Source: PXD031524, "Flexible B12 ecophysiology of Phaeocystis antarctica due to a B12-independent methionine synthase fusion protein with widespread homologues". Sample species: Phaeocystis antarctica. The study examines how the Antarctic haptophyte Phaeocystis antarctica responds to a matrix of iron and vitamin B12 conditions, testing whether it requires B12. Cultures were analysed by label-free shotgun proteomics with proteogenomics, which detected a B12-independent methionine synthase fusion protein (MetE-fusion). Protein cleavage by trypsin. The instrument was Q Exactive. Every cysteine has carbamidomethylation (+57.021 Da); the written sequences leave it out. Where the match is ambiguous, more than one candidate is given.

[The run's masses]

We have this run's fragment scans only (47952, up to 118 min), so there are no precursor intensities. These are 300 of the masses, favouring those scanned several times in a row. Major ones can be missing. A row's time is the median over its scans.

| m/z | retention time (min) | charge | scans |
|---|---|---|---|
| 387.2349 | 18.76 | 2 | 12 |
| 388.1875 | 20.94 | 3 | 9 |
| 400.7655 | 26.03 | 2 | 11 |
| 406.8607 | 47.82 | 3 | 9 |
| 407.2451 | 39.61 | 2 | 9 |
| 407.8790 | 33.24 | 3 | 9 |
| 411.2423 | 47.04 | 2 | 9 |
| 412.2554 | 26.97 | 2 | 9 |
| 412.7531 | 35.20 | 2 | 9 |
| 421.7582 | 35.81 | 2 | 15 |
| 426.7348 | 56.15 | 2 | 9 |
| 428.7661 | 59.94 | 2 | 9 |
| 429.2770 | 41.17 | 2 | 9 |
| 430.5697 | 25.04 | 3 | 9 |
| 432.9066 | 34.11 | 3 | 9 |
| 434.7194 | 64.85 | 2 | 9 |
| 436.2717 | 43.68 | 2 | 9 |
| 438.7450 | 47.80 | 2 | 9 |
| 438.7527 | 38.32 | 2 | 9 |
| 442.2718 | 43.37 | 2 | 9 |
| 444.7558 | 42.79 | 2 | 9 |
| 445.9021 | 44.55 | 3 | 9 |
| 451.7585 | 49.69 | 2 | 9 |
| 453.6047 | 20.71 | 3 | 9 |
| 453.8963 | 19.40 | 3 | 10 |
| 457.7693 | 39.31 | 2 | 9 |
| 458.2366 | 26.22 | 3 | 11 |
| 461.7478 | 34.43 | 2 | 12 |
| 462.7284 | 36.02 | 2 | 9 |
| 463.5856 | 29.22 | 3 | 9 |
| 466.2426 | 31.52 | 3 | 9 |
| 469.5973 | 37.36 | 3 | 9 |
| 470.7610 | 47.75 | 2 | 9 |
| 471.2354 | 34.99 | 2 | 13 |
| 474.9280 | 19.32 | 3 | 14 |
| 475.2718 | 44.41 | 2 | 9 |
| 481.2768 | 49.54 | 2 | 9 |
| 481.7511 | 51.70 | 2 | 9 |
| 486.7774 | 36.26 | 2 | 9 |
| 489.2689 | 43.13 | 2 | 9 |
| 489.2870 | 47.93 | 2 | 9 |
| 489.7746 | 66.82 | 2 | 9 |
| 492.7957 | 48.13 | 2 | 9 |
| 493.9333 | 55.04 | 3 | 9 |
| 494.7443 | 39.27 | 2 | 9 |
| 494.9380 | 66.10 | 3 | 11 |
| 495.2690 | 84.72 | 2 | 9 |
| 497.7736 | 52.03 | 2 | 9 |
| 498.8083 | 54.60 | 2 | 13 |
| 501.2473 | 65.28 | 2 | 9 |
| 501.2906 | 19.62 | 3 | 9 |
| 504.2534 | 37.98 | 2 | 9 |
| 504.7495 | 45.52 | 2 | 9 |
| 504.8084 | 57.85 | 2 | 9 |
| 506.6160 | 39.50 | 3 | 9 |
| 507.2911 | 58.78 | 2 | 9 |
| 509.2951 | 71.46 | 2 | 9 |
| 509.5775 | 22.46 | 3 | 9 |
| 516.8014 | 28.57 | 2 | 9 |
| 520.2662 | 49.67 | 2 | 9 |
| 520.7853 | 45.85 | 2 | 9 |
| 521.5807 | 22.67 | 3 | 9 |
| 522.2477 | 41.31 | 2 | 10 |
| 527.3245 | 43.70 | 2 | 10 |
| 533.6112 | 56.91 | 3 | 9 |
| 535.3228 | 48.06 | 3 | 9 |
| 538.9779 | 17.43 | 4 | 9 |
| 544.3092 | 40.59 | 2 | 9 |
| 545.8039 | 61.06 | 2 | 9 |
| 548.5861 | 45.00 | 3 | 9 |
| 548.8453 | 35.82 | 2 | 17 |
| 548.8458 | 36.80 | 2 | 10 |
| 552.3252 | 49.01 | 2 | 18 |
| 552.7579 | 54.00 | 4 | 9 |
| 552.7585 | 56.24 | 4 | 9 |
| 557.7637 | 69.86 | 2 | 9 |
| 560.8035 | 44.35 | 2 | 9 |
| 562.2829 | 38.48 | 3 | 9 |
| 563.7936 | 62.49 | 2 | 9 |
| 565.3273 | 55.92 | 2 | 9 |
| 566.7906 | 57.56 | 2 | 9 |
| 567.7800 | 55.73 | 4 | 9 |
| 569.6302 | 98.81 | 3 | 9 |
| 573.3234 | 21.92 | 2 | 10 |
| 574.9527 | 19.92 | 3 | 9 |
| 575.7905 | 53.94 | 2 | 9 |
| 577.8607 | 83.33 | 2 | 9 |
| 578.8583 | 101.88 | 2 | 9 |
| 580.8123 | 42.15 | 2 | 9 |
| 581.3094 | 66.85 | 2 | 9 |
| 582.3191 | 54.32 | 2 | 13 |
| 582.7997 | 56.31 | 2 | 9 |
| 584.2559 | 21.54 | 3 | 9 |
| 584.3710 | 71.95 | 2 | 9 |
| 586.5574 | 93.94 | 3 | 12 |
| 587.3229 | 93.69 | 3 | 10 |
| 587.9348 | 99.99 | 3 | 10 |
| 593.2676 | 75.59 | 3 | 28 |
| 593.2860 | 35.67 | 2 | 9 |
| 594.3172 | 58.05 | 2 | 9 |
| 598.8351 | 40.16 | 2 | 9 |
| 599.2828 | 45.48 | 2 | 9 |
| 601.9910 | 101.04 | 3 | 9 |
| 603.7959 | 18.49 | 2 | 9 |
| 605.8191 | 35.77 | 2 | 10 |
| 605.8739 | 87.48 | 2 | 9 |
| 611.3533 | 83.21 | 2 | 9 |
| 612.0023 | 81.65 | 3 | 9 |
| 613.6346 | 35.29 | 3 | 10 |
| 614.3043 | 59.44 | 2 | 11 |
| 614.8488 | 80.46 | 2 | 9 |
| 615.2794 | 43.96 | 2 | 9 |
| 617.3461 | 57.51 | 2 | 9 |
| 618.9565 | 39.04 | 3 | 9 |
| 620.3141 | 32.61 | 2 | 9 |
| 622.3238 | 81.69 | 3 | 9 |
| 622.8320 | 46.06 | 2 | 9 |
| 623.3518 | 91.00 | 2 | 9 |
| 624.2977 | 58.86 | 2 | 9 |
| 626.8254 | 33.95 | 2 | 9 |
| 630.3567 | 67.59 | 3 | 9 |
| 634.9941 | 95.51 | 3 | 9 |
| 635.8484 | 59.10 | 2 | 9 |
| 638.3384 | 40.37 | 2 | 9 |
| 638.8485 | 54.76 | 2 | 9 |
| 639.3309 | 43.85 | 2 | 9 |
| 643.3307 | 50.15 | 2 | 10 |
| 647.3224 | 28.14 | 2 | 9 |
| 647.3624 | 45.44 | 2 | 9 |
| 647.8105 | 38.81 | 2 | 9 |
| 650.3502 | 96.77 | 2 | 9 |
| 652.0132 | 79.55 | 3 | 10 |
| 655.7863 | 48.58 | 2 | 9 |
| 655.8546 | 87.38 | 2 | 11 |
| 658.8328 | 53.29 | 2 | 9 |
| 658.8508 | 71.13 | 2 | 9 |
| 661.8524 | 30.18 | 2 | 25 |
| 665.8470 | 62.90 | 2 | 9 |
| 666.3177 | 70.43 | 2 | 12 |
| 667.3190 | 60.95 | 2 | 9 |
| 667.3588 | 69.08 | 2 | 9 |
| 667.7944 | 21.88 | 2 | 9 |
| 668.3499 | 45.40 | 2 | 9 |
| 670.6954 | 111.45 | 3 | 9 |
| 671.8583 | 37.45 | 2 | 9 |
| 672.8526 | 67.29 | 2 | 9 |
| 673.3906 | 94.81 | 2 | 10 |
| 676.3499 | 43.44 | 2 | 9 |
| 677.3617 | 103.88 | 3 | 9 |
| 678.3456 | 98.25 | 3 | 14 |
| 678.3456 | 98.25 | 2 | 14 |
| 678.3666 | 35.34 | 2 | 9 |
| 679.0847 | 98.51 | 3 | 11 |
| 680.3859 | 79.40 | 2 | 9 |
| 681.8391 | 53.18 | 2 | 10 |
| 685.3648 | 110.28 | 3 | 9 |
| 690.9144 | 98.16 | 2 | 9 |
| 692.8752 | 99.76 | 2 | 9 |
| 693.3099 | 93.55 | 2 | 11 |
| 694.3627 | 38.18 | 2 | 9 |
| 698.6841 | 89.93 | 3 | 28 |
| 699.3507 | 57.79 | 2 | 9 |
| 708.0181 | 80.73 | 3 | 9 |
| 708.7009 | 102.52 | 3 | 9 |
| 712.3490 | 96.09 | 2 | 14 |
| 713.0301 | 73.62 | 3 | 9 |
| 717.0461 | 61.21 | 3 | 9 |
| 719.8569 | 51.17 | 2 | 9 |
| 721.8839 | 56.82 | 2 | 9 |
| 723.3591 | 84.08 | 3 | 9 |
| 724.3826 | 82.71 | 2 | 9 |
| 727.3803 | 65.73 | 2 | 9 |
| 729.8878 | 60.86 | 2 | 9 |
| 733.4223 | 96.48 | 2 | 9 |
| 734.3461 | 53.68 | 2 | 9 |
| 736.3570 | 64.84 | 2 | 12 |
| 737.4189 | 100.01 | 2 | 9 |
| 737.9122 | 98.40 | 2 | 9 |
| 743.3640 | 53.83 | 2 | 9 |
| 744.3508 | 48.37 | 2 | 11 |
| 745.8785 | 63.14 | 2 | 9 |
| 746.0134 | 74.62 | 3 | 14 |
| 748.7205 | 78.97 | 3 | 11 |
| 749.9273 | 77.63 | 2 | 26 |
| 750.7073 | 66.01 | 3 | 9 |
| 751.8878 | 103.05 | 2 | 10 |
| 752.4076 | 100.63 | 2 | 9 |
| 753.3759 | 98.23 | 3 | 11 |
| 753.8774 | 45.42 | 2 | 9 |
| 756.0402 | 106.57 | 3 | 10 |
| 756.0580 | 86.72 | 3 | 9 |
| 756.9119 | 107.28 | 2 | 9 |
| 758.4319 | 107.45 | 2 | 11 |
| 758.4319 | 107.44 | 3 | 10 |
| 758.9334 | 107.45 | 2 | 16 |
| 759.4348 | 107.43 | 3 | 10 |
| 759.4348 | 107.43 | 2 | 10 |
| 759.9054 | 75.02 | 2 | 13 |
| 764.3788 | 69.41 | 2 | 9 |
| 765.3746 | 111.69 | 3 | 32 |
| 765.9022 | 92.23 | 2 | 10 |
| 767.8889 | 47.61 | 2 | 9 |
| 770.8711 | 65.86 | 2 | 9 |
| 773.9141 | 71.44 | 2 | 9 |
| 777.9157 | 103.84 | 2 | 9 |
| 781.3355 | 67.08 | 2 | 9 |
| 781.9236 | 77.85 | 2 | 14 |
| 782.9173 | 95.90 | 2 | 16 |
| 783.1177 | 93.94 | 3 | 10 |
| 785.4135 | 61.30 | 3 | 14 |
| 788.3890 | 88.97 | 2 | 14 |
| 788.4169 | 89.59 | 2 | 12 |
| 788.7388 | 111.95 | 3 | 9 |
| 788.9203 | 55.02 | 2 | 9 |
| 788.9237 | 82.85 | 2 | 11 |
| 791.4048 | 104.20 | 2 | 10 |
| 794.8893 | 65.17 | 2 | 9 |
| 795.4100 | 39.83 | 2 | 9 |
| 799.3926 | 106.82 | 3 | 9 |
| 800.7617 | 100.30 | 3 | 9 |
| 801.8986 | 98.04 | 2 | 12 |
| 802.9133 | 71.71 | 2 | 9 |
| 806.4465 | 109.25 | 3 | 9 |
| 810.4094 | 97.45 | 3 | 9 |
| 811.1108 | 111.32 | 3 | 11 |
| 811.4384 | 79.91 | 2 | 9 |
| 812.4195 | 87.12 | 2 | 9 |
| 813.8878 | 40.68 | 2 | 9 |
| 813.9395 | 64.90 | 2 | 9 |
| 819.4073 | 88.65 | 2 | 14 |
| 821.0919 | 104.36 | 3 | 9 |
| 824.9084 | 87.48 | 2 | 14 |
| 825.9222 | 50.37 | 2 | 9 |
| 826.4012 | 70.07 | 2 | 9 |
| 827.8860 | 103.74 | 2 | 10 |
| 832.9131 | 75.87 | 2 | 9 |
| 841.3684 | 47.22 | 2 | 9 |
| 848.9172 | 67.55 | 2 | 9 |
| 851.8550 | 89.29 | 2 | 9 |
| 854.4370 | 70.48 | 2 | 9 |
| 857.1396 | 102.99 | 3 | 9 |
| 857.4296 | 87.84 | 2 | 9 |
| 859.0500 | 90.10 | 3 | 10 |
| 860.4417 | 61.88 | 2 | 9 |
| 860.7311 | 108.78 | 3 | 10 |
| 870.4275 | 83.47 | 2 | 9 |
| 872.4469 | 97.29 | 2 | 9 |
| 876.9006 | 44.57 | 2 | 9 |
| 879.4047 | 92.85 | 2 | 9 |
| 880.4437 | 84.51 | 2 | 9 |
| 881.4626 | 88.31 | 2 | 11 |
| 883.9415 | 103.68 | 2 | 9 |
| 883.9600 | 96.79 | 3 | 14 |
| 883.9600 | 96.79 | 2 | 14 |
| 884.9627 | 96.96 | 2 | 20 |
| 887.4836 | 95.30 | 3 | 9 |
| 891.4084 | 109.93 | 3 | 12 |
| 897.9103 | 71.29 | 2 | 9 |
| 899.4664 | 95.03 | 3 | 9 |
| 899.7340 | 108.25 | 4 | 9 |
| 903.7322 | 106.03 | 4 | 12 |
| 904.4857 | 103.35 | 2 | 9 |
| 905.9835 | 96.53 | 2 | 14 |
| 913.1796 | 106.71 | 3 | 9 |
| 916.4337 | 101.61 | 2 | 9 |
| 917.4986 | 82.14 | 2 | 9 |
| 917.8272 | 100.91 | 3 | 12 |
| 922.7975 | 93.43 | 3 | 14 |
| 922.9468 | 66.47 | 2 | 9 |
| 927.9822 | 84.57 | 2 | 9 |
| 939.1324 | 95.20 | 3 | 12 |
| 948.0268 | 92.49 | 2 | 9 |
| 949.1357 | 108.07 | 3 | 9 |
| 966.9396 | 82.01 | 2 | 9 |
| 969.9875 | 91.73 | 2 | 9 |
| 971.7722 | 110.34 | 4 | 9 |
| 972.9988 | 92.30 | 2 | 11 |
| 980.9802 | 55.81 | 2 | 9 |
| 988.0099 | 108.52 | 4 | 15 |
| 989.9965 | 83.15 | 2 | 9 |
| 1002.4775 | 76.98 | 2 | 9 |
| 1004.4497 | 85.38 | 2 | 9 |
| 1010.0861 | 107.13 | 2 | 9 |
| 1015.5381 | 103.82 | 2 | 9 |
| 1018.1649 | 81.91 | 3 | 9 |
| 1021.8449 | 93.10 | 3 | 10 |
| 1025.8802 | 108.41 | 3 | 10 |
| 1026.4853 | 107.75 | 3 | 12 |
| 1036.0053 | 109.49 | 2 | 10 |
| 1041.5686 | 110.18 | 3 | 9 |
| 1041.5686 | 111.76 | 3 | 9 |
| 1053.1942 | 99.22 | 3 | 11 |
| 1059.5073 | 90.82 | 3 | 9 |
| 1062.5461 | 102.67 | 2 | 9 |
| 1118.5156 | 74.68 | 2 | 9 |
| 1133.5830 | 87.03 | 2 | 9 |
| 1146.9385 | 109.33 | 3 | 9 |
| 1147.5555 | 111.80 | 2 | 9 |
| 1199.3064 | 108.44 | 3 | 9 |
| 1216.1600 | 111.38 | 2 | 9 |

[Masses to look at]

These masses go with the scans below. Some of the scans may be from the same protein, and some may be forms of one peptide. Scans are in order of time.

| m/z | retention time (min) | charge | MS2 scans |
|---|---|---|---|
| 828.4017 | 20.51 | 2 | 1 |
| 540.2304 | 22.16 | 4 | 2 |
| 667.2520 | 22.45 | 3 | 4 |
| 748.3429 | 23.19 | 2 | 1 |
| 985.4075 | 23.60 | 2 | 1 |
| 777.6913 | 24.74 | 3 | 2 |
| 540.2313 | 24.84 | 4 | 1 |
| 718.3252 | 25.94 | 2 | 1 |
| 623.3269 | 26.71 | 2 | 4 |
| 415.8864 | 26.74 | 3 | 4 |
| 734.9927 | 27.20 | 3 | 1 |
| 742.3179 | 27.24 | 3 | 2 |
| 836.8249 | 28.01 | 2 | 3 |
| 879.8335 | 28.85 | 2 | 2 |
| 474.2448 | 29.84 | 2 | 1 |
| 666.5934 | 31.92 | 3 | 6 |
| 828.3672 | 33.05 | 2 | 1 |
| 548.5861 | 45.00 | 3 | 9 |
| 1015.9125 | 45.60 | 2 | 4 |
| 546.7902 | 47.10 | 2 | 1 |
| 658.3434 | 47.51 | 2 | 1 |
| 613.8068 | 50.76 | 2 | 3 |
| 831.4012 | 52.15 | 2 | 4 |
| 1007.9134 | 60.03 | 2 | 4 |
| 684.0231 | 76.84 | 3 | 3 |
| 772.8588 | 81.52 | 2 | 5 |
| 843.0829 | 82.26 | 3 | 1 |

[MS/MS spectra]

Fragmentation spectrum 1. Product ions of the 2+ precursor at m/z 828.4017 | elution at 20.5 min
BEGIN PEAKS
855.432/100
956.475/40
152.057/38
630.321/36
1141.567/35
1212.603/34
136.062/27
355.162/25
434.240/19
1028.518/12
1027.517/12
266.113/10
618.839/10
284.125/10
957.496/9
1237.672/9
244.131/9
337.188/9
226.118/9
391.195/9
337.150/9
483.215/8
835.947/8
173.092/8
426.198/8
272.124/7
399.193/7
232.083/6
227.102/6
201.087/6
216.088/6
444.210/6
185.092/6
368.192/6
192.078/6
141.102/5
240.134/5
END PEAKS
Top candidate: EATAAANATPQPAASER
ID confidence: 99%
Source protein: Aurora kinase (PANT1444_LOCUS4133, A0A7S0E5H7)
Ions assigned: a2 at 173.092 | b2 at 201.087 | internal-PQ at 226.118 | internal-PAA at 240.134 | internal-ATA at 244.131 | b3-H2O at 284.125 | b4-H2O at 355.162 | internal-QPAA at 368.192 | y3 at 391.195 | b5-H2O at 426.198 | b5 at 444.210 | y6 at 630.321 | y8 at 855.432 | y9 at 956.475 | y10 at 1027.517 | y10 M+1 at 1028.518 | y11 at 1141.567 | y12 at 1212.603

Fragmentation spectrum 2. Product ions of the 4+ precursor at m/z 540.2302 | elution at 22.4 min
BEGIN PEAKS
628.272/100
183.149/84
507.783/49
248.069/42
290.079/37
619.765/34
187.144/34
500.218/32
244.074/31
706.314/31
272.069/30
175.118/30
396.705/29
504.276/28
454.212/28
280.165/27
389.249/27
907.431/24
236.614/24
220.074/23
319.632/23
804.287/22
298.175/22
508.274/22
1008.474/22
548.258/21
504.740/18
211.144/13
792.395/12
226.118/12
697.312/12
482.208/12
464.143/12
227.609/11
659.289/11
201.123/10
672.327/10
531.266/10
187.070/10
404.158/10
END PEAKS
Top candidate: ECPISCGVCSTDCKDNKK
ID confidence: 99%
Source protein: ShKT domain-containing protein (PANT1444_LOCUS7743, A0A7S0HEW9)
Ions assigned: internal-PI-CO at 183.149 | internal-IS at 201.123 | internal-PI at 211.144 | internal-SC-CO at 220.074 | internal-SC at 248.069 | b2-H2O at 272.069 | internal-PIS-H2O at 280.165 | b2 at 290.079 | internal-PIS at 298.175 | y3 at 389.249 | y6^2 at 396.705 | internal-DCK at 404.158 | y7^2 at 454.212 | internal-CSTD at 464.143 | b4-H2O at 482.208 | b4 at 500.218 | y4 at 504.276 | y8^2 at 504.740 | y9^2 at 548.258 | y10-NH3^2 at 619.765 | y10^2 at 628.272 | y12-H2O^2 at 697.312 | y12^2 at 706.314 | y6 at 792.395 | b7 at 804.287 | y7 at 907.431 | y8 at 1008.474

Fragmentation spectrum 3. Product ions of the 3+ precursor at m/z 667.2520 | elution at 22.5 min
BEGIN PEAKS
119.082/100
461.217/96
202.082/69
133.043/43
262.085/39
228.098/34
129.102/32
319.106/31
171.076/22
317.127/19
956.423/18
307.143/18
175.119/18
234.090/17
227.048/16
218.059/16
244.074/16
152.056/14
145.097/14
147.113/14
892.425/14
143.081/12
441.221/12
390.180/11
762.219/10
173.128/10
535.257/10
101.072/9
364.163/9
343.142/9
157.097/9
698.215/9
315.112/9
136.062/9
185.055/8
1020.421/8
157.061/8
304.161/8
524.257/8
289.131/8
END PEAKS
Top candidate: TCGVCTVSCM[Oxidation]DHDPGCK
ID confidence: 90%
Source protein: ShKT domain-containing protein (PANT1444_LOCUS7743, A0A7S0HEW9)
Ions assigned: y1-H2O at 129.102 | Imm-C(cam) at 133.043 | y1 at 147.113 | a2 at 234.090 | b2-H2O at 244.074 | b2 at 262.085 | y2-H2O at 289.131 | y2 at 307.143 | internal-PGC at 315.112 | internal-CGV at 317.127 | b3 at 319.106 | y3 at 364.163 | y4 at 461.217

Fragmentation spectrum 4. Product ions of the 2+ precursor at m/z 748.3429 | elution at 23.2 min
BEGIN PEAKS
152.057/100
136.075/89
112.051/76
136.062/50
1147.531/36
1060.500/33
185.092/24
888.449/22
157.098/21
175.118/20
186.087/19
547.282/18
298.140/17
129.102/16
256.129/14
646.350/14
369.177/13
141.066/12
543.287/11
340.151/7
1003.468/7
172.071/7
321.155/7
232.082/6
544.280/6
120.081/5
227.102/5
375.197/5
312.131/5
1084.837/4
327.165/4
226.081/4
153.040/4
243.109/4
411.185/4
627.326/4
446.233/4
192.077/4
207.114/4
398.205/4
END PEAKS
Top candidate: GGAYSGDGGQVTAAER
ID confidence: 99%
Source protein: Uncharacterized protein (PANT1444_LOCUS17329, A0A7S0NAK3)
Ions assigned: Imm-Y at 136.075 | y1 at 175.118 | b3 at 186.087 | internal-GGQ at 243.109 | y3 at 375.197 | y4 at 446.233 | y5 at 547.282 | y6 at 646.350 | y9 at 888.449 | y10 at 1003.468 | y11 at 1060.500 | y12 at 1147.531

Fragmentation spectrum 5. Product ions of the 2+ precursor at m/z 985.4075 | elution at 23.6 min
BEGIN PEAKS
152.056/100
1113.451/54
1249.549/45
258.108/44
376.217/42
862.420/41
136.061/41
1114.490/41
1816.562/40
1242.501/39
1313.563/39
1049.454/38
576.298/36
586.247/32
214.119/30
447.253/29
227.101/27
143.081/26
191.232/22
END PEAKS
Top candidate: AAAEGGEAAEGM[Oxidation]AM[Oxidation]DEATQK
ID confidence: 90%
Source protein: leucine--tRNA ligase (PANT1444_LOCUS3887, A0A7S0HCV3)
Ions assigned: b2 at 143.081 | b3 at 214.119 | internal-AEG at 258.108 | y3 at 376.217 | y4 at 447.253 | y5 at 576.298 | b7 at 586.247 | y10-CH4SO at 1049.454 | y10 at 1113.451 | y11 at 1242.501

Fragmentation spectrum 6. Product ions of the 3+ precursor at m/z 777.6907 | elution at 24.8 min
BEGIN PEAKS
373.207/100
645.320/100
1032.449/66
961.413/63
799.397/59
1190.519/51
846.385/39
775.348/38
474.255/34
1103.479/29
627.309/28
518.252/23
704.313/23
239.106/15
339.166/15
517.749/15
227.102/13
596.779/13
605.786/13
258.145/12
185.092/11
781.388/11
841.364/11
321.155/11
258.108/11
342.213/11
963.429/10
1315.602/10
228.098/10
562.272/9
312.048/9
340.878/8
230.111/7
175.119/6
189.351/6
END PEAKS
Top candidate: KAAASSEPGPSSASAADAADDTPEK
ID confidence: 99%
Source protein: Calnexin (PANT1444_LOCUS12933, A0A7S0EX73)
Ions assigned: internal-PS at 185.092 | internal-EP at 227.102 | internal-AAS at 230.111 | internal-AAD at 258.108 | y2-H2O at 258.145 | internal-PGPS at 339.166 | b4 at 342.213 | y3 at 373.207 | y4 at 474.255 | b13-H2O^2 at 562.272 | b14-H2O^2 at 605.786 | b7-H2O at 627.309 | b7 at 645.320 | y6 at 704.313 | y7 at 775.348 | b9-H2O at 781.388 | b9 at 799.397 | y8 at 846.385 | y9 at 961.413 | y10 at 1032.449 | y11 at 1103.479 | y12 at 1190.519

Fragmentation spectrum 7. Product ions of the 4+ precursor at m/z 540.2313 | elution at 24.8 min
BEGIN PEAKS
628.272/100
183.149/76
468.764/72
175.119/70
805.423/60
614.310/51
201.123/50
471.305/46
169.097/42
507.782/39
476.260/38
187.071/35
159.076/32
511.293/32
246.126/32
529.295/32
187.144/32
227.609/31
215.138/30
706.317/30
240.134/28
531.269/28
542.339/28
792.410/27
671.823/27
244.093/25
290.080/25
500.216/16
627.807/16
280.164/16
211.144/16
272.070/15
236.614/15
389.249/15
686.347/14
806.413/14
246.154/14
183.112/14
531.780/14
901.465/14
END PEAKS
Same precursor as scan 2, but 2 min later. Shared peaks include that scan's b2, b4, y3, y10^2 and y12^2.
Top candidate: ECPISCGVCSTDCKDNKK
ID confidence: 90%
Source protein: ShKT domain-containing protein (PANT1444_LOCUS7743, A0A7S0HEW9)
Ions assigned: b2-H2O at 272.070 | b2 at 290.080 | y3 at 389.249 | b4 at 500.216 | y10^2 at 628.272 | y12^2 at 706.317

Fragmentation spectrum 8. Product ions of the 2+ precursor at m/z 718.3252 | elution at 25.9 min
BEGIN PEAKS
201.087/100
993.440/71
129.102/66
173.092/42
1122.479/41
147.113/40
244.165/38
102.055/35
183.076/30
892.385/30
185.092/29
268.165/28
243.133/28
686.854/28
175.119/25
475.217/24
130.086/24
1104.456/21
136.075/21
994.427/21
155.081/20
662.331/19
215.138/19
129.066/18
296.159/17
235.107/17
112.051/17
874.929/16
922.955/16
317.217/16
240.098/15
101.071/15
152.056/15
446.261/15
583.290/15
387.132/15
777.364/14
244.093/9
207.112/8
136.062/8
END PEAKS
Top candidate: EAIETDDTDEAVK
ID confidence: 99%
Source protein: W2 domain-containing protein (PANT1444_LOCUS21774, A0A7S0I684)
Ions assigned: a1 at 102.055 | y1-H2O at 129.102 | y1-NH3 at 130.086 | y1 at 147.113 | a2 at 173.092 | b2-H2O at 183.076 | b2 at 201.087 | internal-IE-CO at 215.138 | internal-IE at 243.133 | b3-H2O at 296.159 | y3 at 317.217 | y4 at 446.261 | y6 at 662.331 | y7 at 777.364 | y8 at 892.385 | y9 at 993.440 | y10-H2O at 1104.456 | y10 at 1122.479

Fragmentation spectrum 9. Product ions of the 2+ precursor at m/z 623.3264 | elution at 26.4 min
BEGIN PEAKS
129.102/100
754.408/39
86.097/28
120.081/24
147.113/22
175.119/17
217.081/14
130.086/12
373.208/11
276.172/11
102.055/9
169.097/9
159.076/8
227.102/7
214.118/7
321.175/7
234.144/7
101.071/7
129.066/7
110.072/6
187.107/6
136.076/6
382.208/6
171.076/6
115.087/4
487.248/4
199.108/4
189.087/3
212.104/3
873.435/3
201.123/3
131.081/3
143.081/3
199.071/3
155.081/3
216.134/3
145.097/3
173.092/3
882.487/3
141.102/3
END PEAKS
Top candidate: TDFKPAVNPEK
ID confidence: 99%
Source protein: Calnexin (PANT1444_LOCUS12933, A0A7S0EX73)
Ions assigned: Imm-E at 102.055 | Imm-F at 120.081 | y1-H2O at 129.102 | y1-NH3 at 130.086 | y1 at 147.113 | a2 at 189.087 | b2-H2O at 199.071 | b2 at 217.081 | y3 at 373.208 | internal-PAVN at 382.208 | y4 at 487.248 | y7 at 754.408 | b8 at 873.435 | y8 at 882.487

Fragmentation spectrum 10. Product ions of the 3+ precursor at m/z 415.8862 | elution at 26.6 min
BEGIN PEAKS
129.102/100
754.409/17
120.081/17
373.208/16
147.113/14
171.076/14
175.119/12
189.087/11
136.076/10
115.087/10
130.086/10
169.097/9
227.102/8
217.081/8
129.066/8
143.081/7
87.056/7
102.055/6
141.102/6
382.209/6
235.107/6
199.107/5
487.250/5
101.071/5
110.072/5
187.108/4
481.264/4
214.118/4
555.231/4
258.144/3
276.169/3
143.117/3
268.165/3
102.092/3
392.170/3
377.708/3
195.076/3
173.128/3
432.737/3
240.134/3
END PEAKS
Same neutral mass as scan 9, in a different charge state and at about the same time. Recurring here: that scan's b2, y1, y3, y4 and y7.
Top candidate: TDFKPAVNPEK
ID confidence: 99%
Source protein: Calnexin (PANT1444_LOCUS12933, A0A7S0EX73)
Ions assigned: Imm-N at 87.056 | Imm-E at 102.055 | Imm-F at 120.081 | y1-H2O at 129.102 | y1-NH3 at 130.086 | y1 at 147.113 | y3^2 at 187.108 | a2 at 189.087 | b2 at 217.081 | y2-H2O at 258.144 | internal-PAV at 268.165 | y3 at 373.208 | y7^2 at 377.708 | internal-PAVN at 382.209 | y4 at 487.250 | y7 at 754.409

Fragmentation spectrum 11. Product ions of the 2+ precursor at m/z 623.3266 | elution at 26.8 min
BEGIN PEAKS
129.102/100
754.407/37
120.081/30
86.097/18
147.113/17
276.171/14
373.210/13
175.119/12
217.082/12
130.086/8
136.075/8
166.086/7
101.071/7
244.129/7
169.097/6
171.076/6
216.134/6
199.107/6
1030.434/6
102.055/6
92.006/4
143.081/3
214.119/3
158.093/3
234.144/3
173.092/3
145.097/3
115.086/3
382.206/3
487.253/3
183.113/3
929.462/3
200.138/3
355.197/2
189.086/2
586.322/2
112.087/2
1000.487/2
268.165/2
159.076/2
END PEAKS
Same precursor as scan 9 and at about the same time. Shared peaks include scan 9's b2, y1, y3, y4 and y7.
Top candidate: TDFKPAVNPEK
ID confidence: 99%
Source protein: Calnexin (PANT1444_LOCUS12933, A0A7S0EX73)
Ions assigned: Imm-E at 102.055 | Imm-F at 120.081 | y1-H2O at 129.102 | y1-NH3 at 130.086 | y1 at 147.113 | a2 at 189.086 | b2 at 217.082 | internal-PAV at 268.165 | y3-H2O at 355.197 | y3 at 373.210 | internal-PAVN at 382.206 | y4 at 487.253 | y5 at 586.322 | y7 at 754.407

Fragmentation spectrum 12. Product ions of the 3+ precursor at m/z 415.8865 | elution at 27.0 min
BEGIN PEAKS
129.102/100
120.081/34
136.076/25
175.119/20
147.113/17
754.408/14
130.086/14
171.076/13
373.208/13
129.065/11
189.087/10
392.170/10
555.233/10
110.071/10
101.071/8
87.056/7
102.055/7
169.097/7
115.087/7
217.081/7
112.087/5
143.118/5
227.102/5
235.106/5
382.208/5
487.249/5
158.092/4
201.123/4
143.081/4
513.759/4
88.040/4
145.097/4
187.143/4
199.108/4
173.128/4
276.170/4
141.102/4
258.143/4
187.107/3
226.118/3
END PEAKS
Same neutral mass as scan 9, in a different charge state. Recurring here: scan 9's b2, y1, y3, y4 and y7.
Top candidate: TDFKPAVNPEK
ID confidence: 99%
Source protein: Calnexin (PANT1444_LOCUS12933, A0A7S0EX73)
Ions assigned: Imm-N at 87.056 | Imm-D at 88.040 | Imm-E at 102.055 | Imm-F at 120.081 | y1-H2O at 129.102 | y1-NH3 at 130.086 | y1 at 147.113 | y3^2 at 187.107 | a2 at 189.087 | b2 at 217.081 | y2-H2O at 258.143 | y3 at 373.208 | internal-PAVN at 382.208 | y4 at 487.249 | y7 at 754.408

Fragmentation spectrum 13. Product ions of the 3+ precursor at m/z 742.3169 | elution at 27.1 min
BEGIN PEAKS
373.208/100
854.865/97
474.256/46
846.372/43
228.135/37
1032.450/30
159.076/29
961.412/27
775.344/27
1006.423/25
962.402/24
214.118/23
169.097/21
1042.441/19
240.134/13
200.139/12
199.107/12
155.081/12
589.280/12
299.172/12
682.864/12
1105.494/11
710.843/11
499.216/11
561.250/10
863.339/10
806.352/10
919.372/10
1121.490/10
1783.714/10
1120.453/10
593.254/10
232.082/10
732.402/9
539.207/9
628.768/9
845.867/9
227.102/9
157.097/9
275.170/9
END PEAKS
Top candidate: AAASSEPGPSSASAADAADDTPEK with a sodium ion in place of a proton (+21.982 Da); the site is not settled
ID confidence: 40%
Source protein: Calnexin (PANT1444_LOCUS12933, A0A7S0EX73), if the peptide is right
Ions assigned: internal-PG at 155.081 | internal-AS at 159.076 | internal-TP at 199.107 | b3 at 214.118 | internal-PE at 227.102 | y3 at 373.208 | y4 at 474.256 | b6 at 539.207 | y5 at 589.280 | y7 at 775.344 | y8 at 846.372 | y19^2 at 919.372 | y9 at 961.412 | y21^2 at 1006.423 | y10 at 1032.450

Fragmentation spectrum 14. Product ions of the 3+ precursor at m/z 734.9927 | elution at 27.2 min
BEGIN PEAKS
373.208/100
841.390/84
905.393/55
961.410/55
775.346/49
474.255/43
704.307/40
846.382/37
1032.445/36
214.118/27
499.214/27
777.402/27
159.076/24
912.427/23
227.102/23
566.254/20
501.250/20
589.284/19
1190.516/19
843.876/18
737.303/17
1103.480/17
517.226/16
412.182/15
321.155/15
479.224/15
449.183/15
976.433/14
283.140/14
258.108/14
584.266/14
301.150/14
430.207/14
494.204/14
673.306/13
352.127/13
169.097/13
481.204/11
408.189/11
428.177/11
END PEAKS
Compared with scan 6, the neutral mass is about 128.09 Da lighter. Shared peaks include scan 6's y4, y6, y7, y8, y9, y10, y11 and y12. Moved by the same mass: scan 6's b4 to 214.118 (b3 here), b7 to 517.226 (b6 here).
Top candidate: AAASSEPGPSSASAADAADDTPEK
ID confidence: 99%
Source protein: Calnexin (PANT1444_LOCUS12933, A0A7S0EX73)
Ions assigned: internal-AS at 159.076 | b3 at 214.118 | internal-EP at 227.102 | internal-AAD at 258.108 | b4-H2O at 283.140 | b4 at 301.150 | y3 at 373.208 | y4 at 474.255 | y9^2 at 481.204 | b6-H2O at 499.214 | b6 at 517.226 | y5 at 589.284 | y6 at 704.307 | y7 at 775.346 | y18^2 at 843.876 | y8 at 846.382 | y9 at 961.410 | y10 at 1032.445 | y11 at 1103.480 | y12 at 1190.516

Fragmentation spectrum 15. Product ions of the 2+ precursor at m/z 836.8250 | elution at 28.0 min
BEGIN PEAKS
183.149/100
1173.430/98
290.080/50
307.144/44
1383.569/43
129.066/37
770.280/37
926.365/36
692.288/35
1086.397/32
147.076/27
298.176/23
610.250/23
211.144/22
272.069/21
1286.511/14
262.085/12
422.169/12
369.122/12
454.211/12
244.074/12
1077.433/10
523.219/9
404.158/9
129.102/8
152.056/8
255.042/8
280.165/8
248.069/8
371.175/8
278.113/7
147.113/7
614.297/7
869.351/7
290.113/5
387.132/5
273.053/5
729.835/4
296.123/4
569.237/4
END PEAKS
Compared with scan 2, the neutral mass is about 485.26 Da lighter. Recurring here: scan 2's b2. Moved by the same mass: that scan's y6 to 307.144 (y2 here), y7 to 422.169 (y3 here), y8 to 523.219 (y4 here).
Top candidate: ECPISCGVCSTDCK
ID confidence: 99%
Source protein: ShKT domain-containing protein (PANT1444_LOCUS7743, A0A7S0HEW9)
Ions assigned: y1-H2O at 129.102 | y1 at 147.113 | internal-PI-CO at 183.149 | internal-PI at 211.144 | internal-SC at 248.069 | a2 at 262.085 | b2-H2O at 272.069 | internal-PIS-H2O at 280.165 | b2 at 290.080 | y2-NH3 at 290.113 | internal-PIS at 298.176 | y2 at 307.144 | b3-H2O at 369.122 | internal-CPI at 371.175 | b3 at 387.132 | y3-H2O at 404.158 | y3 at 422.169 | y4 at 523.219 | b5-H2O at 569.237 | y5 at 610.250 | internal-PISCGV at 614.297 | y12^2 at 692.288 | y6 at 770.280 | y7 at 869.351 | y8 at 926.365 | y9 at 1086.397 | y10 at 1173.430 | y11 at 1286.511 | y12 at 1383.569

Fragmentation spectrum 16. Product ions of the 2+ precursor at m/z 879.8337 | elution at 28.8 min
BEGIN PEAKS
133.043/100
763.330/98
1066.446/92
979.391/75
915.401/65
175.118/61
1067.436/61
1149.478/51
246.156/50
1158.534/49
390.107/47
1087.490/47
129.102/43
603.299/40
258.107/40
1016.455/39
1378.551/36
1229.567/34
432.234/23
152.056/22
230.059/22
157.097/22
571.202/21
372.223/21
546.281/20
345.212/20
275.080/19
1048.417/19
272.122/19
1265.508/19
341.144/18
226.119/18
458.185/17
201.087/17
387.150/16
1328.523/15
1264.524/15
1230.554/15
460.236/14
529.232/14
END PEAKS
Top candidate: GVCNDM[Oxidation]STDCGNWAR
ID confidence: 99%
Source protein: ShKT domain-containing protein (PANT1444_LOCUS7743, A0A7S0HEW9)
Ions assigned: a2 at 129.102 | Imm-C(cam) at 133.043 | b2 at 157.097 | y1 at 175.118 | y2 at 246.156 | internal-CND at 390.107 | y3 at 432.234 | y4 at 546.281 | y5 at 603.299 | y6 at 763.330 | y9-H2O at 1048.417 | y10-CH4SO at 1149.478

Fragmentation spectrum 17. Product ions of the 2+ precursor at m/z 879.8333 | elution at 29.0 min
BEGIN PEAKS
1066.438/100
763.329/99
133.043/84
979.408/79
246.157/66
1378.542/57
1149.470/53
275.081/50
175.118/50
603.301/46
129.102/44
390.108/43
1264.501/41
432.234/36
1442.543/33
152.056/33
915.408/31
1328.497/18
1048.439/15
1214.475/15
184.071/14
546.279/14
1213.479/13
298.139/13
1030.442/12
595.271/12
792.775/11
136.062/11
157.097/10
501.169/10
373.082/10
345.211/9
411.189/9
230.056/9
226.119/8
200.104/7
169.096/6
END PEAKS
Same precursor as scan 16 and at about the same time. Shared peaks include scan 16's b2, y1, y2, y3, y4, y5 and y6.
Top candidate: GVCNDM[Oxidation]STDCGNWAR
ID confidence: 99%
Source protein: ShKT domain-containing protein (PANT1444_LOCUS7743, A0A7S0HEW9)
Ions assigned: a2 at 129.102 | Imm-C(cam) at 133.043 | b2 at 157.097 | y1 at 175.118 | y2 at 246.157 | internal-CN at 275.081 | internal-CND at 390.108 | y3 at 432.234 | y4 at 546.279 | y5 at 603.301 | y6 at 763.329 | y13-H2O^2 at 792.775 | y8 at 979.408 | y9-H2O at 1048.439 | y9 at 1066.438 | y10-CH4SO at 1149.470 | y10 at 1213.479 | y10 M+1 at 1214.475 | y11-CH4SO at 1264.501 | y11 at 1328.497 | y12-CH4SO at 1378.542 | y12 at 1442.543

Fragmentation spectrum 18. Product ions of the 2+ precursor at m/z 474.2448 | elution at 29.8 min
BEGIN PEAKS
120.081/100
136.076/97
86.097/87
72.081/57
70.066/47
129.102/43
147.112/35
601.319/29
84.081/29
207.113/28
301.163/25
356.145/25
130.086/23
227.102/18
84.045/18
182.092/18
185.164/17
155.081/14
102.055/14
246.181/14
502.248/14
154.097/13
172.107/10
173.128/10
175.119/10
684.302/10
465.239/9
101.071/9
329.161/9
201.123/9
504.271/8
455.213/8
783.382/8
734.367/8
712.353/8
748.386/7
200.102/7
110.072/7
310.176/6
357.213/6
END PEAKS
Top candidate: QAFPEEVK
ID confidence: 99%
Source protein: 50S ribosomal protein L10 (PANT1444_LOCUS6068, A0A7S0HIH1)
Ions assigned: Imm-P at 70.066 | Imm-V at 72.081 | Imm-E-H2O at 84.045 | Imm-K-NH3 at 84.081 | a1 at 101.071 | Imm-E at 102.055 | Imm-F at 120.081 | y1-H2O at 129.102 | y1-NH3 at 130.086 | y1 at 147.112 | a2 at 172.107 | b2-H2O at 182.092 | b2 at 200.102 | internal-PE at 227.102 | y2 at 246.181 | y5^2 at 301.163 | b3-H2O at 329.161 | internal-PEE at 356.145 | y3-H2O at 357.213 | internal-PEEV at 455.213 | precursor-H2O^2 at 465.239 | y4 at 504.271 | y5 at 601.319 | b6-H2O at 684.302 | y6 at 748.386

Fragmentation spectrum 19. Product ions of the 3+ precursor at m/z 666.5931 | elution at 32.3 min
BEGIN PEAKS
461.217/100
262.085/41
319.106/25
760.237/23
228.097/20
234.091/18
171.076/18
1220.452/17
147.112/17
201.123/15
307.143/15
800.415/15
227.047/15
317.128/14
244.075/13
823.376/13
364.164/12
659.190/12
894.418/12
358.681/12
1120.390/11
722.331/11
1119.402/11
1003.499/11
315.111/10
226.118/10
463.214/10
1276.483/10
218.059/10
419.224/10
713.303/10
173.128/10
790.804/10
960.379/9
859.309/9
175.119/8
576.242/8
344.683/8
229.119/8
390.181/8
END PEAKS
Top candidate: TCGVCTVTCMDHDPGCK
ID confidence: 99%
Source protein: a variant or close relative of ShKT domain-containing protein (PANT1444_LOCUS7743, A0A7S0HEW9)
Ions assigned: y1 at 147.112 | internal-TV-CO at 173.128 | internal-TV at 201.123 | internal-CG at 218.059 | a2 at 234.091 | b2-H2O at 244.075 | b2 at 262.085 | y2 at 307.143 | internal-PGC at 315.111 | internal-CGV at 317.128 | b3 at 319.106 | y3 at 364.164 | y4 at 461.217 | y5 at 576.242 | y6 at 713.303 | y13^2 at 790.804 | y9 at 1119.402 | y10 at 1220.452
Probably mixed in: FRPM[Oxidation]PASTVVATSTDGSQK (3+, m/z 666.00): y4 at 419.224 | y7 at 722.331 | y8 at 823.376 | y9 at 894.418 | b9 at 1003.499

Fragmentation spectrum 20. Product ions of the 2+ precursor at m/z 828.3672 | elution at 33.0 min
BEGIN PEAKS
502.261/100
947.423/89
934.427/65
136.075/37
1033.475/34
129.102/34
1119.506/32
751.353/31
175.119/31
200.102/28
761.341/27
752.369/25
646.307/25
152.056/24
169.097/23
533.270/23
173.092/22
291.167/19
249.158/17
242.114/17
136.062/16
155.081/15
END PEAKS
Top candidate: AQSSYTAWDGSPNSGK
ID confidence: 90%
Source protein: Fungal lipase-like domain-containing protein (PANT1444_LOCUS19473, A0A7S0I1S7)
Ions assigned: y1-H2O at 129.102 | Imm-Y at 136.075 | internal-TA-H2O at 155.081 | internal-TA at 173.092 | b2 at 200.102 | internal-GSP at 242.114 | y3 at 291.167 | y5 at 502.261 | y7 at 646.307 | y8 at 761.341 | y9 at 947.423 | y11 at 1119.506

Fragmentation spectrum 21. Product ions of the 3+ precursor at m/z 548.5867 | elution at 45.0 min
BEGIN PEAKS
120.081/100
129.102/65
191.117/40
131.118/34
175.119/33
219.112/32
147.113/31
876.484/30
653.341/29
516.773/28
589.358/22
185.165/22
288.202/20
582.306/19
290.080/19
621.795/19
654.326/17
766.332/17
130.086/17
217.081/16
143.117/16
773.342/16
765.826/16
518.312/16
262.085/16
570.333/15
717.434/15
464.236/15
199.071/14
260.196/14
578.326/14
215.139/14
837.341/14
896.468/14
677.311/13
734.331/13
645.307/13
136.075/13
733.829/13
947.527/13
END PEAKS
Top candidate: LCESEEDKAFM[Oxidation]LR
ID confidence: 99%
Source protein: ShKT domain-containing protein (PANT1444_LOCUS7743, A0A7S0HEW9)
Ions assigned: Imm-F at 120.081 | y1 at 175.119 | y2 at 288.202 | y4 at 582.306 | y5 at 653.341 | y6-CH4SO at 717.434 | y12-CH4SO^2 at 733.829 | y12-CH4SO^2 M+1 at 734.331 | y12^2 at 765.826 | y12^2 M+1 at 766.332 | y7 at 896.468

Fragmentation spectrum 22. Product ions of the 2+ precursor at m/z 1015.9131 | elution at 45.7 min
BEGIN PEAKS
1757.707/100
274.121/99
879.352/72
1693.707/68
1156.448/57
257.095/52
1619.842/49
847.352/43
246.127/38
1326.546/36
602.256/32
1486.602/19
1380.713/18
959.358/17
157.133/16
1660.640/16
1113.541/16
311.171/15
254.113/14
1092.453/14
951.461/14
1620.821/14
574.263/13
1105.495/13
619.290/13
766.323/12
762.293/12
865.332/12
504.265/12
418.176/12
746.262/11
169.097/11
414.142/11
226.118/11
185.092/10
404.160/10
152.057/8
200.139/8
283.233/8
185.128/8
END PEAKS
Top candidate: ICPSSCGICTEM[Oxidation]DKDEL
ID confidence: 99%
Source protein: ShKT domain-containing protein (PANT1444_LOCUS7743, A0A7S0HEW9)
Ions assigned: internal-PS at 185.092 | a2 at 246.127 | b2 at 274.121 | internal-SCGI at 418.176 | y4 at 504.265 | y5-NH3 at 602.256 | y5 at 619.290 | b7 at 762.293 | y6 at 766.323 | y15-CH4SO^2 at 847.352 | y15^2 at 879.352 | y16^2 at 959.358 | y9-CH4SO at 1092.453 | y9 at 1156.448 | y11 at 1326.546 | y12 at 1486.602 | y14 at 1660.640 | y15-CH4SO at 1693.707 | y15 at 1757.707

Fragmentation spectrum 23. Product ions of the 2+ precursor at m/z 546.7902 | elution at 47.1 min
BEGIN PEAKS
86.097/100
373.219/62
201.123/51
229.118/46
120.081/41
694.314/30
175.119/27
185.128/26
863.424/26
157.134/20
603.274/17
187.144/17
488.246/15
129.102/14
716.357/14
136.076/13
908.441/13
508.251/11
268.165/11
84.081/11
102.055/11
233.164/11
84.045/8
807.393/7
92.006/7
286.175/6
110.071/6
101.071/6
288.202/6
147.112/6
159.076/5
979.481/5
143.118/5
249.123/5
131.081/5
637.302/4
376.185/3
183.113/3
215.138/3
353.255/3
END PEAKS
Top candidate: IATLGEGFER
ID confidence: 99%
Source protein: 50S ribosomal protein L10 (PANT1444_LOCUS6068, A0A7S0HIH1)
Ions assigned: Imm-E-H2O at 84.045 | Imm-L/I at 86.097 | Imm-E at 102.055 | Imm-F at 120.081 | a2 at 157.134 | y1 at 175.119 | b2 at 185.128 | internal-TL-CO at 187.144 | internal-TL at 215.138 | b3-H2O at 268.165 | b3 at 286.175 | y4 at 508.251 | y6 at 694.314 | y7 at 807.393 | y8 at 908.441 | y9 at 979.481

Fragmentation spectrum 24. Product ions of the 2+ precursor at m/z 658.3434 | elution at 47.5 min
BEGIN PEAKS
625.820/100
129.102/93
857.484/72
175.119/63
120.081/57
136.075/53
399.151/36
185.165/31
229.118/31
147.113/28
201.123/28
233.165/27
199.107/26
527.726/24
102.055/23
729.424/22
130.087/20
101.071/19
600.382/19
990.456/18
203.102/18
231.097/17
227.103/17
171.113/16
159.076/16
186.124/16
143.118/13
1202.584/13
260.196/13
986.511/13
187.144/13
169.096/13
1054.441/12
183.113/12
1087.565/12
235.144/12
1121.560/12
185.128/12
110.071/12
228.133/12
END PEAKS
Top candidate: IDTEGAEVNVLR
ID confidence: 99%
Source protein: Methyltransferase FkbM domain-containing protein (PANT1444_LOCUS1736, A0A7S0E0B5)
Ions assigned: Imm-E at 102.055 | y1 at 175.119 | a2 at 201.123 | b2 at 229.118 | y5 at 600.382 | y6 at 729.424 | y8 at 857.484 | y9 at 986.511 | y10 at 1087.565 | y11 at 1202.584

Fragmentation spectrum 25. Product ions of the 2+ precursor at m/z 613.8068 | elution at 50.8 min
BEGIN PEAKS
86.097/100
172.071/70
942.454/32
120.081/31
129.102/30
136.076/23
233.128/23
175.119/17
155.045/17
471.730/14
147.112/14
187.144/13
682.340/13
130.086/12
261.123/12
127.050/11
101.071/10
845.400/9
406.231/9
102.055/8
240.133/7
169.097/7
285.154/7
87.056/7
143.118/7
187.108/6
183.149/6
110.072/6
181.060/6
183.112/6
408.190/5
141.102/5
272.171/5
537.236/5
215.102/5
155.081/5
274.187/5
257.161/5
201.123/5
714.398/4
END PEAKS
Top candidate: GNIPYFETSAK
ID confidence: 99%
Source protein: Uncharacterized protein (PANT1444_LOCUS6977, A0A7S0EE79)
Ions assigned: Imm-L/I at 86.097 | Imm-N at 87.056 | Imm-E at 102.055 | Imm-F at 120.081 | y1-H2O at 129.102 | y1-NH3 at 130.086 | Imm-Y at 136.076 | y1 at 147.112 | b2-NH3 at 155.045 | b2 at 172.071 | y2-NH3 at 201.123 | internal-PY-CO at 233.128 | a3 at 257.161 | internal-PY at 261.123 | b3 at 285.154 | y4 at 406.231 | internal-PYF at 408.190 | y8^2 at 471.730 | internal-PYFE at 537.236 | y6 at 682.340 | y7 at 845.400 | y8 at 942.454

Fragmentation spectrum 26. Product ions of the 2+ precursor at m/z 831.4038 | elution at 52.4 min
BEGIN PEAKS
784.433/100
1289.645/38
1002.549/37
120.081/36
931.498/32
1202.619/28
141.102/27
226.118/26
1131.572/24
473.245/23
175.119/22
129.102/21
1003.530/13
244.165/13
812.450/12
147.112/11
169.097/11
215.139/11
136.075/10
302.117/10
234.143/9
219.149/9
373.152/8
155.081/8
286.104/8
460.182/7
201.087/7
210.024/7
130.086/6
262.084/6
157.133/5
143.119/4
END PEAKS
Top candidate: APGM[Oxidation]SAEAFPTLGGPSR
ID confidence: 99%
Source protein: RRM domain-containing protein (PANT1444_LOCUS3786, A0A7S0E5N5)
Ions assigned: Imm-F at 120.081 | a2 at 141.102 | internal-PG at 155.081 | b2 at 169.097 | y1 at 175.119 | internal-AE at 201.087 | internal-TL at 215.139 | b3 at 226.118 | internal-PGM[Oxidation] at 302.117 | b4 at 373.152 | b5 at 460.182 | y5 at 473.245 | y8 at 784.433 | y9 at 931.498 | y11 at 1131.572 | y12 at 1202.619 | y13 at 1289.645

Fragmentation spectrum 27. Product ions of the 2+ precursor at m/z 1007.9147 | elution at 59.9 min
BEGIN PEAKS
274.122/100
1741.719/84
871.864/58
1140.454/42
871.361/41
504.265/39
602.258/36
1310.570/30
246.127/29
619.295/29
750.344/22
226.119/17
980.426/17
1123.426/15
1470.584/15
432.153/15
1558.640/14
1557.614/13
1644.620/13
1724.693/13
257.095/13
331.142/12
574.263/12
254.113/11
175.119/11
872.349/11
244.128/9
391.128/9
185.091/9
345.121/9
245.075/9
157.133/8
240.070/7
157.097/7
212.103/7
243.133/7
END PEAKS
Relative to scan 22, this peptide measures about 16.00 Da lighter. Recurring here: scan 22's b2, y4 and y5. Shifted by that mass: scan 22's y6 to 750.344, y9 to 1140.454, y11 to 1310.570, y12 to 1470.584, y15 to 1741.719.
Top candidate: ICPSSCGICTEMDKDEL
ID confidence: 99%
Source protein: ShKT domain-containing protein (PANT1444_LOCUS7743, A0A7S0HEW9)
Ions assigned: internal-PS-CO at 157.097 | internal-PS at 185.091 | y2-H2O at 243.133 | internal-DK at 244.128 | internal-DE at 245.075 | a2 at 246.127 | b2 at 274.122 | internal-CGI at 331.142 | internal-CPS at 345.121 | internal-CTE at 391.128 | internal-CPSS at 432.153 | y4 at 504.265 | y5-NH3 at 602.258 | y5 at 619.295 | y6 at 750.344 | y15^2 at 871.361 | y15^2 M+1 at 871.864 | y8 at 980.426 | y9-NH3 at 1123.426 | y9 at 1140.454 | y11 at 1310.570 | y12 at 1470.584 | y13 at 1557.614 | y15-NH3 at 1724.693 | y15 at 1741.719

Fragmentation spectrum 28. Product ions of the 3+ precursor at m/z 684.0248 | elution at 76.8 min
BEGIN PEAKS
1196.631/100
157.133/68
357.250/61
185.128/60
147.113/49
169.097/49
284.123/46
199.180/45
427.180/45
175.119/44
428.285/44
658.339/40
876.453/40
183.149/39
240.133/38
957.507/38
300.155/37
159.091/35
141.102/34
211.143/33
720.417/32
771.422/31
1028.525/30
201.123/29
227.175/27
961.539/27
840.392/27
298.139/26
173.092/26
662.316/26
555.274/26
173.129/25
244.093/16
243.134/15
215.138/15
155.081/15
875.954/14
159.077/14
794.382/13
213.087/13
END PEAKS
Top candidate: IADPAEEKPAAWLDDAPLK
ID confidence: 99%
Source protein: Calnexin (PANT1444_LOCUS12933, A0A7S0EX73)
Ions assigned: internal-PA-CO at 141.102 | y1 at 147.113 | a2 at 157.133 | Imm-W at 159.091 | internal-PA at 169.097 | internal-PL-CO at 183.149 | b2 at 185.128 | internal-PL at 211.143 | internal-DP at 213.087 | internal-PAA at 240.133 | internal-ADP at 284.123 | internal-PAE at 298.139 | b3 at 300.155 | y3 at 357.250 | internal-PAEE at 427.180 | y4 at 428.285 | internal-PAEEK at 555.274 | y6 at 658.339 | y7 at 771.422 | y16^2 at 875.954 | y8 at 957.507 | y11 at 1196.631

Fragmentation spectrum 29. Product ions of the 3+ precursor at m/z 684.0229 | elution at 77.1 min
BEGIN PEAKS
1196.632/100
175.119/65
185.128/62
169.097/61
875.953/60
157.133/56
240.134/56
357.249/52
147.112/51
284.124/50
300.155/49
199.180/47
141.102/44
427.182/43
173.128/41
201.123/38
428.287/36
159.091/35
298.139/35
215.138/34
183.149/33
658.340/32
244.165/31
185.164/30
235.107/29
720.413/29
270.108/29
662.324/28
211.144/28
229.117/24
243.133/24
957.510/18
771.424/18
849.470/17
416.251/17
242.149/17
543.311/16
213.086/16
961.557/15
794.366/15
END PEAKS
Same precursor as scan 28 and at about the same time. The peaks in common include that scan's y1, y3, y4, y6, y7, y8, y11 and y16^2.
Top candidate: IADPAEEKPAAWLDDAPLK
ID confidence: 99%
Source protein: Calnexin (PANT1444_LOCUS12933, A0A7S0EX73)
Ions assigned: y1 at 147.112 | a2 at 157.133 | Imm-W at 159.091 | b2 at 185.128 | internal-PAA at 240.134 | internal-ADP at 284.124 | internal-PAE at 298.139 | b3 at 300.155 | y3 at 357.249 | internal-PAEE at 427.182 | y4 at 428.287 | y5 at 543.311 | y6 at 658.340 | y7 at 771.424 | y16^2 at 875.953 | y8 at 957.510 | y11 at 1196.632

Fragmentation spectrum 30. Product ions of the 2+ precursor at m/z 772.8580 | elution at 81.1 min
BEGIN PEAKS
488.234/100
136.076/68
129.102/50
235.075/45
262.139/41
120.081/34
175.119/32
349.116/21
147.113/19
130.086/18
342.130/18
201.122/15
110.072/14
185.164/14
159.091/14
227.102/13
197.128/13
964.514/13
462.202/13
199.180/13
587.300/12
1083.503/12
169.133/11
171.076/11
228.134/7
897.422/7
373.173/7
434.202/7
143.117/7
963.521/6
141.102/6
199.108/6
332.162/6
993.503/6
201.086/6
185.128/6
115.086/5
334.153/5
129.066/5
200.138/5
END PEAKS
Top candidate: M[Oxidation]SNIWFYVPEDK
ID confidence: 99%
Source protein: 50S ribosomal protein L10 (PANT1444_LOCUS6068, A0A7S0HIH1)
Ions assigned: Imm-F at 120.081 | y1-H2O at 129.102 | y1-NH3 at 130.086 | Imm-Y at 136.076 | y1 at 147.113 | Imm-W at 159.091 | internal-VP-CO at 169.133 | b2-CH4SO at 171.076 | internal-VP at 197.128 | internal-PE-CO at 199.108 | internal-NI-CO at 200.138 | internal-PE at 227.102 | internal-NI at 228.134 | b2 at 235.075 | y2 at 262.139 | internal-WF at 334.153 | internal-PED at 342.130 | b3 at 349.116 | y3-H2O at 373.173 | b4 at 462.202 | y4 at 488.234 | y5 at 587.300 | y7 at 897.422 | y8 at 1083.503

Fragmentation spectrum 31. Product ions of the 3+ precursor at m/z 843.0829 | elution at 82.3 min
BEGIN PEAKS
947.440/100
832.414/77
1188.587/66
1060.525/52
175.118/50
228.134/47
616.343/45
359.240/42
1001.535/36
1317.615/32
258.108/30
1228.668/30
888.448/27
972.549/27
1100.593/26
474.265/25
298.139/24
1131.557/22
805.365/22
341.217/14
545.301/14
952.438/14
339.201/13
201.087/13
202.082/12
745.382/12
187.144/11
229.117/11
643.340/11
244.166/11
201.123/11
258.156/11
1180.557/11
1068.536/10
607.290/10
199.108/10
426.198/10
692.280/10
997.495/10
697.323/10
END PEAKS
Top candidate: LNLNSTPAEGAAAEGALDSEAADALR
ID confidence: 99%
Source protein: Histidine kinase/HSP90-like ATPase domain-containing protein (PANT1444_LOCUS3970, A0A7S0E610)
Ions assigned: y1 at 175.118 | internal-TP at 199.108 | internal-AE at 201.087 | internal-LD-CO at 201.123 | internal-NS at 202.082 | b2 at 228.134 | internal-LD at 229.117 | internal-AEG at 258.108 | internal-PAE at 298.139 | b3 at 341.217 | y3 at 359.240 | internal-PAEGA at 426.198 | y4 at 474.265 | y5 at 545.301 | y6 at 616.343 | b6 at 643.340 | y7 at 745.382 | y8 at 832.414 | y9 at 947.440 | b10 at 997.495 | y10 at 1060.525 | b11 at 1068.536 | y11 at 1131.557 | y12 at 1188.587 | y13 at 1317.615

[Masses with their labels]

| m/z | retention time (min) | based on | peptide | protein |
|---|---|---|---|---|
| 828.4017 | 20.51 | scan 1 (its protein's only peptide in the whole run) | EATAAANATPQPAASER | Aurora kinase (A0A7S0E5H7) (rests on one peptide) |
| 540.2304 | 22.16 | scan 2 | ECPISCGVCSTDCKDNKK | ShKT domain-containing protein (A0A7S0HEW9) |
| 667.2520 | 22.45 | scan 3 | TCGVCTVSCM[Oxidation]DHDPGCK | ShKT domain-containing protein (A0A7S0HEW9) |
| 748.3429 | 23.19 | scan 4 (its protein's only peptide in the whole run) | GGAYSGDGGQVTAAER | Uncharacterized protein (A0A7S0NAK3) (rests on one peptide) |
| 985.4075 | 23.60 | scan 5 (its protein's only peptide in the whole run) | AAAEGGEAAEGM[Oxidation]AM[Oxidation]DEATQK | leucine--tRNA ligase (A0A7S0HCV3) (rests on one peptide) |
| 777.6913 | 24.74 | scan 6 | KAAASSEPGPSSASAADAADDTPEK | Calnexin (A0A7S0EX73) |
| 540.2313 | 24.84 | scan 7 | ECPISCGVCSTDCKDNKK | ShKT domain-containing protein (A0A7S0HEW9) |
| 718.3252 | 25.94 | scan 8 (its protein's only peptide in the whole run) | EAIETDDTDEAVK | W2 domain-containing protein (A0A7S0I684) (rests on one peptide) |
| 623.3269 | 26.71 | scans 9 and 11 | TDFKPAVNPEK | Calnexin (A0A7S0EX73) |
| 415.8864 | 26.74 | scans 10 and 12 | TDFKPAVNPEK | Calnexin (A0A7S0EX73) |
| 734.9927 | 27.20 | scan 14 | AAASSEPGPSSASAADAADDTPEK | Calnexin (A0A7S0EX73) |
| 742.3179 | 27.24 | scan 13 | AAASSEPGPSSASAADAADDTPEK and a sodium ion in place of a proton (+21.982 Da), position not fixed by the fragments (only a guess) | Calnexin (A0A7S0EX73), if the peptide is right |
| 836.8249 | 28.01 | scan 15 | ECPISCGVCSTDCK | ShKT domain-containing protein (A0A7S0HEW9) |
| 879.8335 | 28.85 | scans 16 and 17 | GVCNDM[Oxidation]STDCGNWAR | ShKT domain-containing protein (A0A7S0HEW9) |
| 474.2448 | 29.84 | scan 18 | QAFPEEVK | 50S ribosomal protein L10 (A0A7S0HIH1) |
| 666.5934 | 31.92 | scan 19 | TCGVCTVTCMDHDPGCK | a variant or close relative of ShKT domain-containing protein (A0A7S0HEW9) |
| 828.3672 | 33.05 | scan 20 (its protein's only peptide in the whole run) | AQSSYTAWDGSPNSGK | Fungal lipase-like domain-containing protein (A0A7S0I1S7) (rests on one peptide) |
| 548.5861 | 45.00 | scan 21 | LCESEEDKAFM[Oxidation]LR | ShKT domain-containing protein (A0A7S0HEW9) |
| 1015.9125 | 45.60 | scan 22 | ICPSSCGICTEM[Oxidation]DKDEL | ShKT domain-containing protein (A0A7S0HEW9) |
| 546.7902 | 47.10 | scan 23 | IATLGEGFER | 50S ribosomal protein L10 (A0A7S0HIH1) |
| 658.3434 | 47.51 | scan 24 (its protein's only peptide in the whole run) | IDTEGAEVNVLR | Methyltransferase FkbM domain-containing protein (A0A7S0E0B5) (rests on one peptide) |
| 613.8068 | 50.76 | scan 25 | GNIPYFETSAK | Uncharacterized protein (A0A7S0EE79) |
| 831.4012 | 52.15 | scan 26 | APGM[Oxidation]SAEAFPTLGGPSR | RRM domain-containing protein (A0A7S0E5N5) |
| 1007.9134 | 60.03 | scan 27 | ICPSSCGICTEMDKDEL | ShKT domain-containing protein (A0A7S0HEW9) |
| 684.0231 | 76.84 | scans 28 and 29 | IADPAEEKPAAWLDDAPLK | Calnexin (A0A7S0EX73) |
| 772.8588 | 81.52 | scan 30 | M[Oxidation]SNIWFYVPEDK | 50S ribosomal protein L10 (A0A7S0HIH1) |
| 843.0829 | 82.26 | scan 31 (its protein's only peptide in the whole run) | LNLNSTPAEGAAAEGALDSEAADALR | Histidine kinase/HSP90-like ATPase domain-containing protein (A0A7S0E610) (rests on one peptide) |

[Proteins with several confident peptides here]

- Scans 2, 3, 7, 15, 16, 17, 19, 21, 22 and 27: 7 peptides of ShKT domain-containing protein (PANT1444_LOCUS7743, A0A7S0HEW9) or of its close relatives.
- Scans 6, 9, 10, 11, 12, 14, 28 and 29: 4 peptides of Calnexin (PANT1444_LOCUS12933, A0A7S0EX73). These scans cover residues 220-230, 268-286 and 497-521 of its 538 residues. Scan 13 may belong here too.
- Scans 18, 23 and 30: 3 peptides of 50S ribosomal protein L10 (PANT1444_LOCUS6068, A0A7S0HIH1). These scans cover residues 98-105, 116-125 and 139-150 of its 256 residues.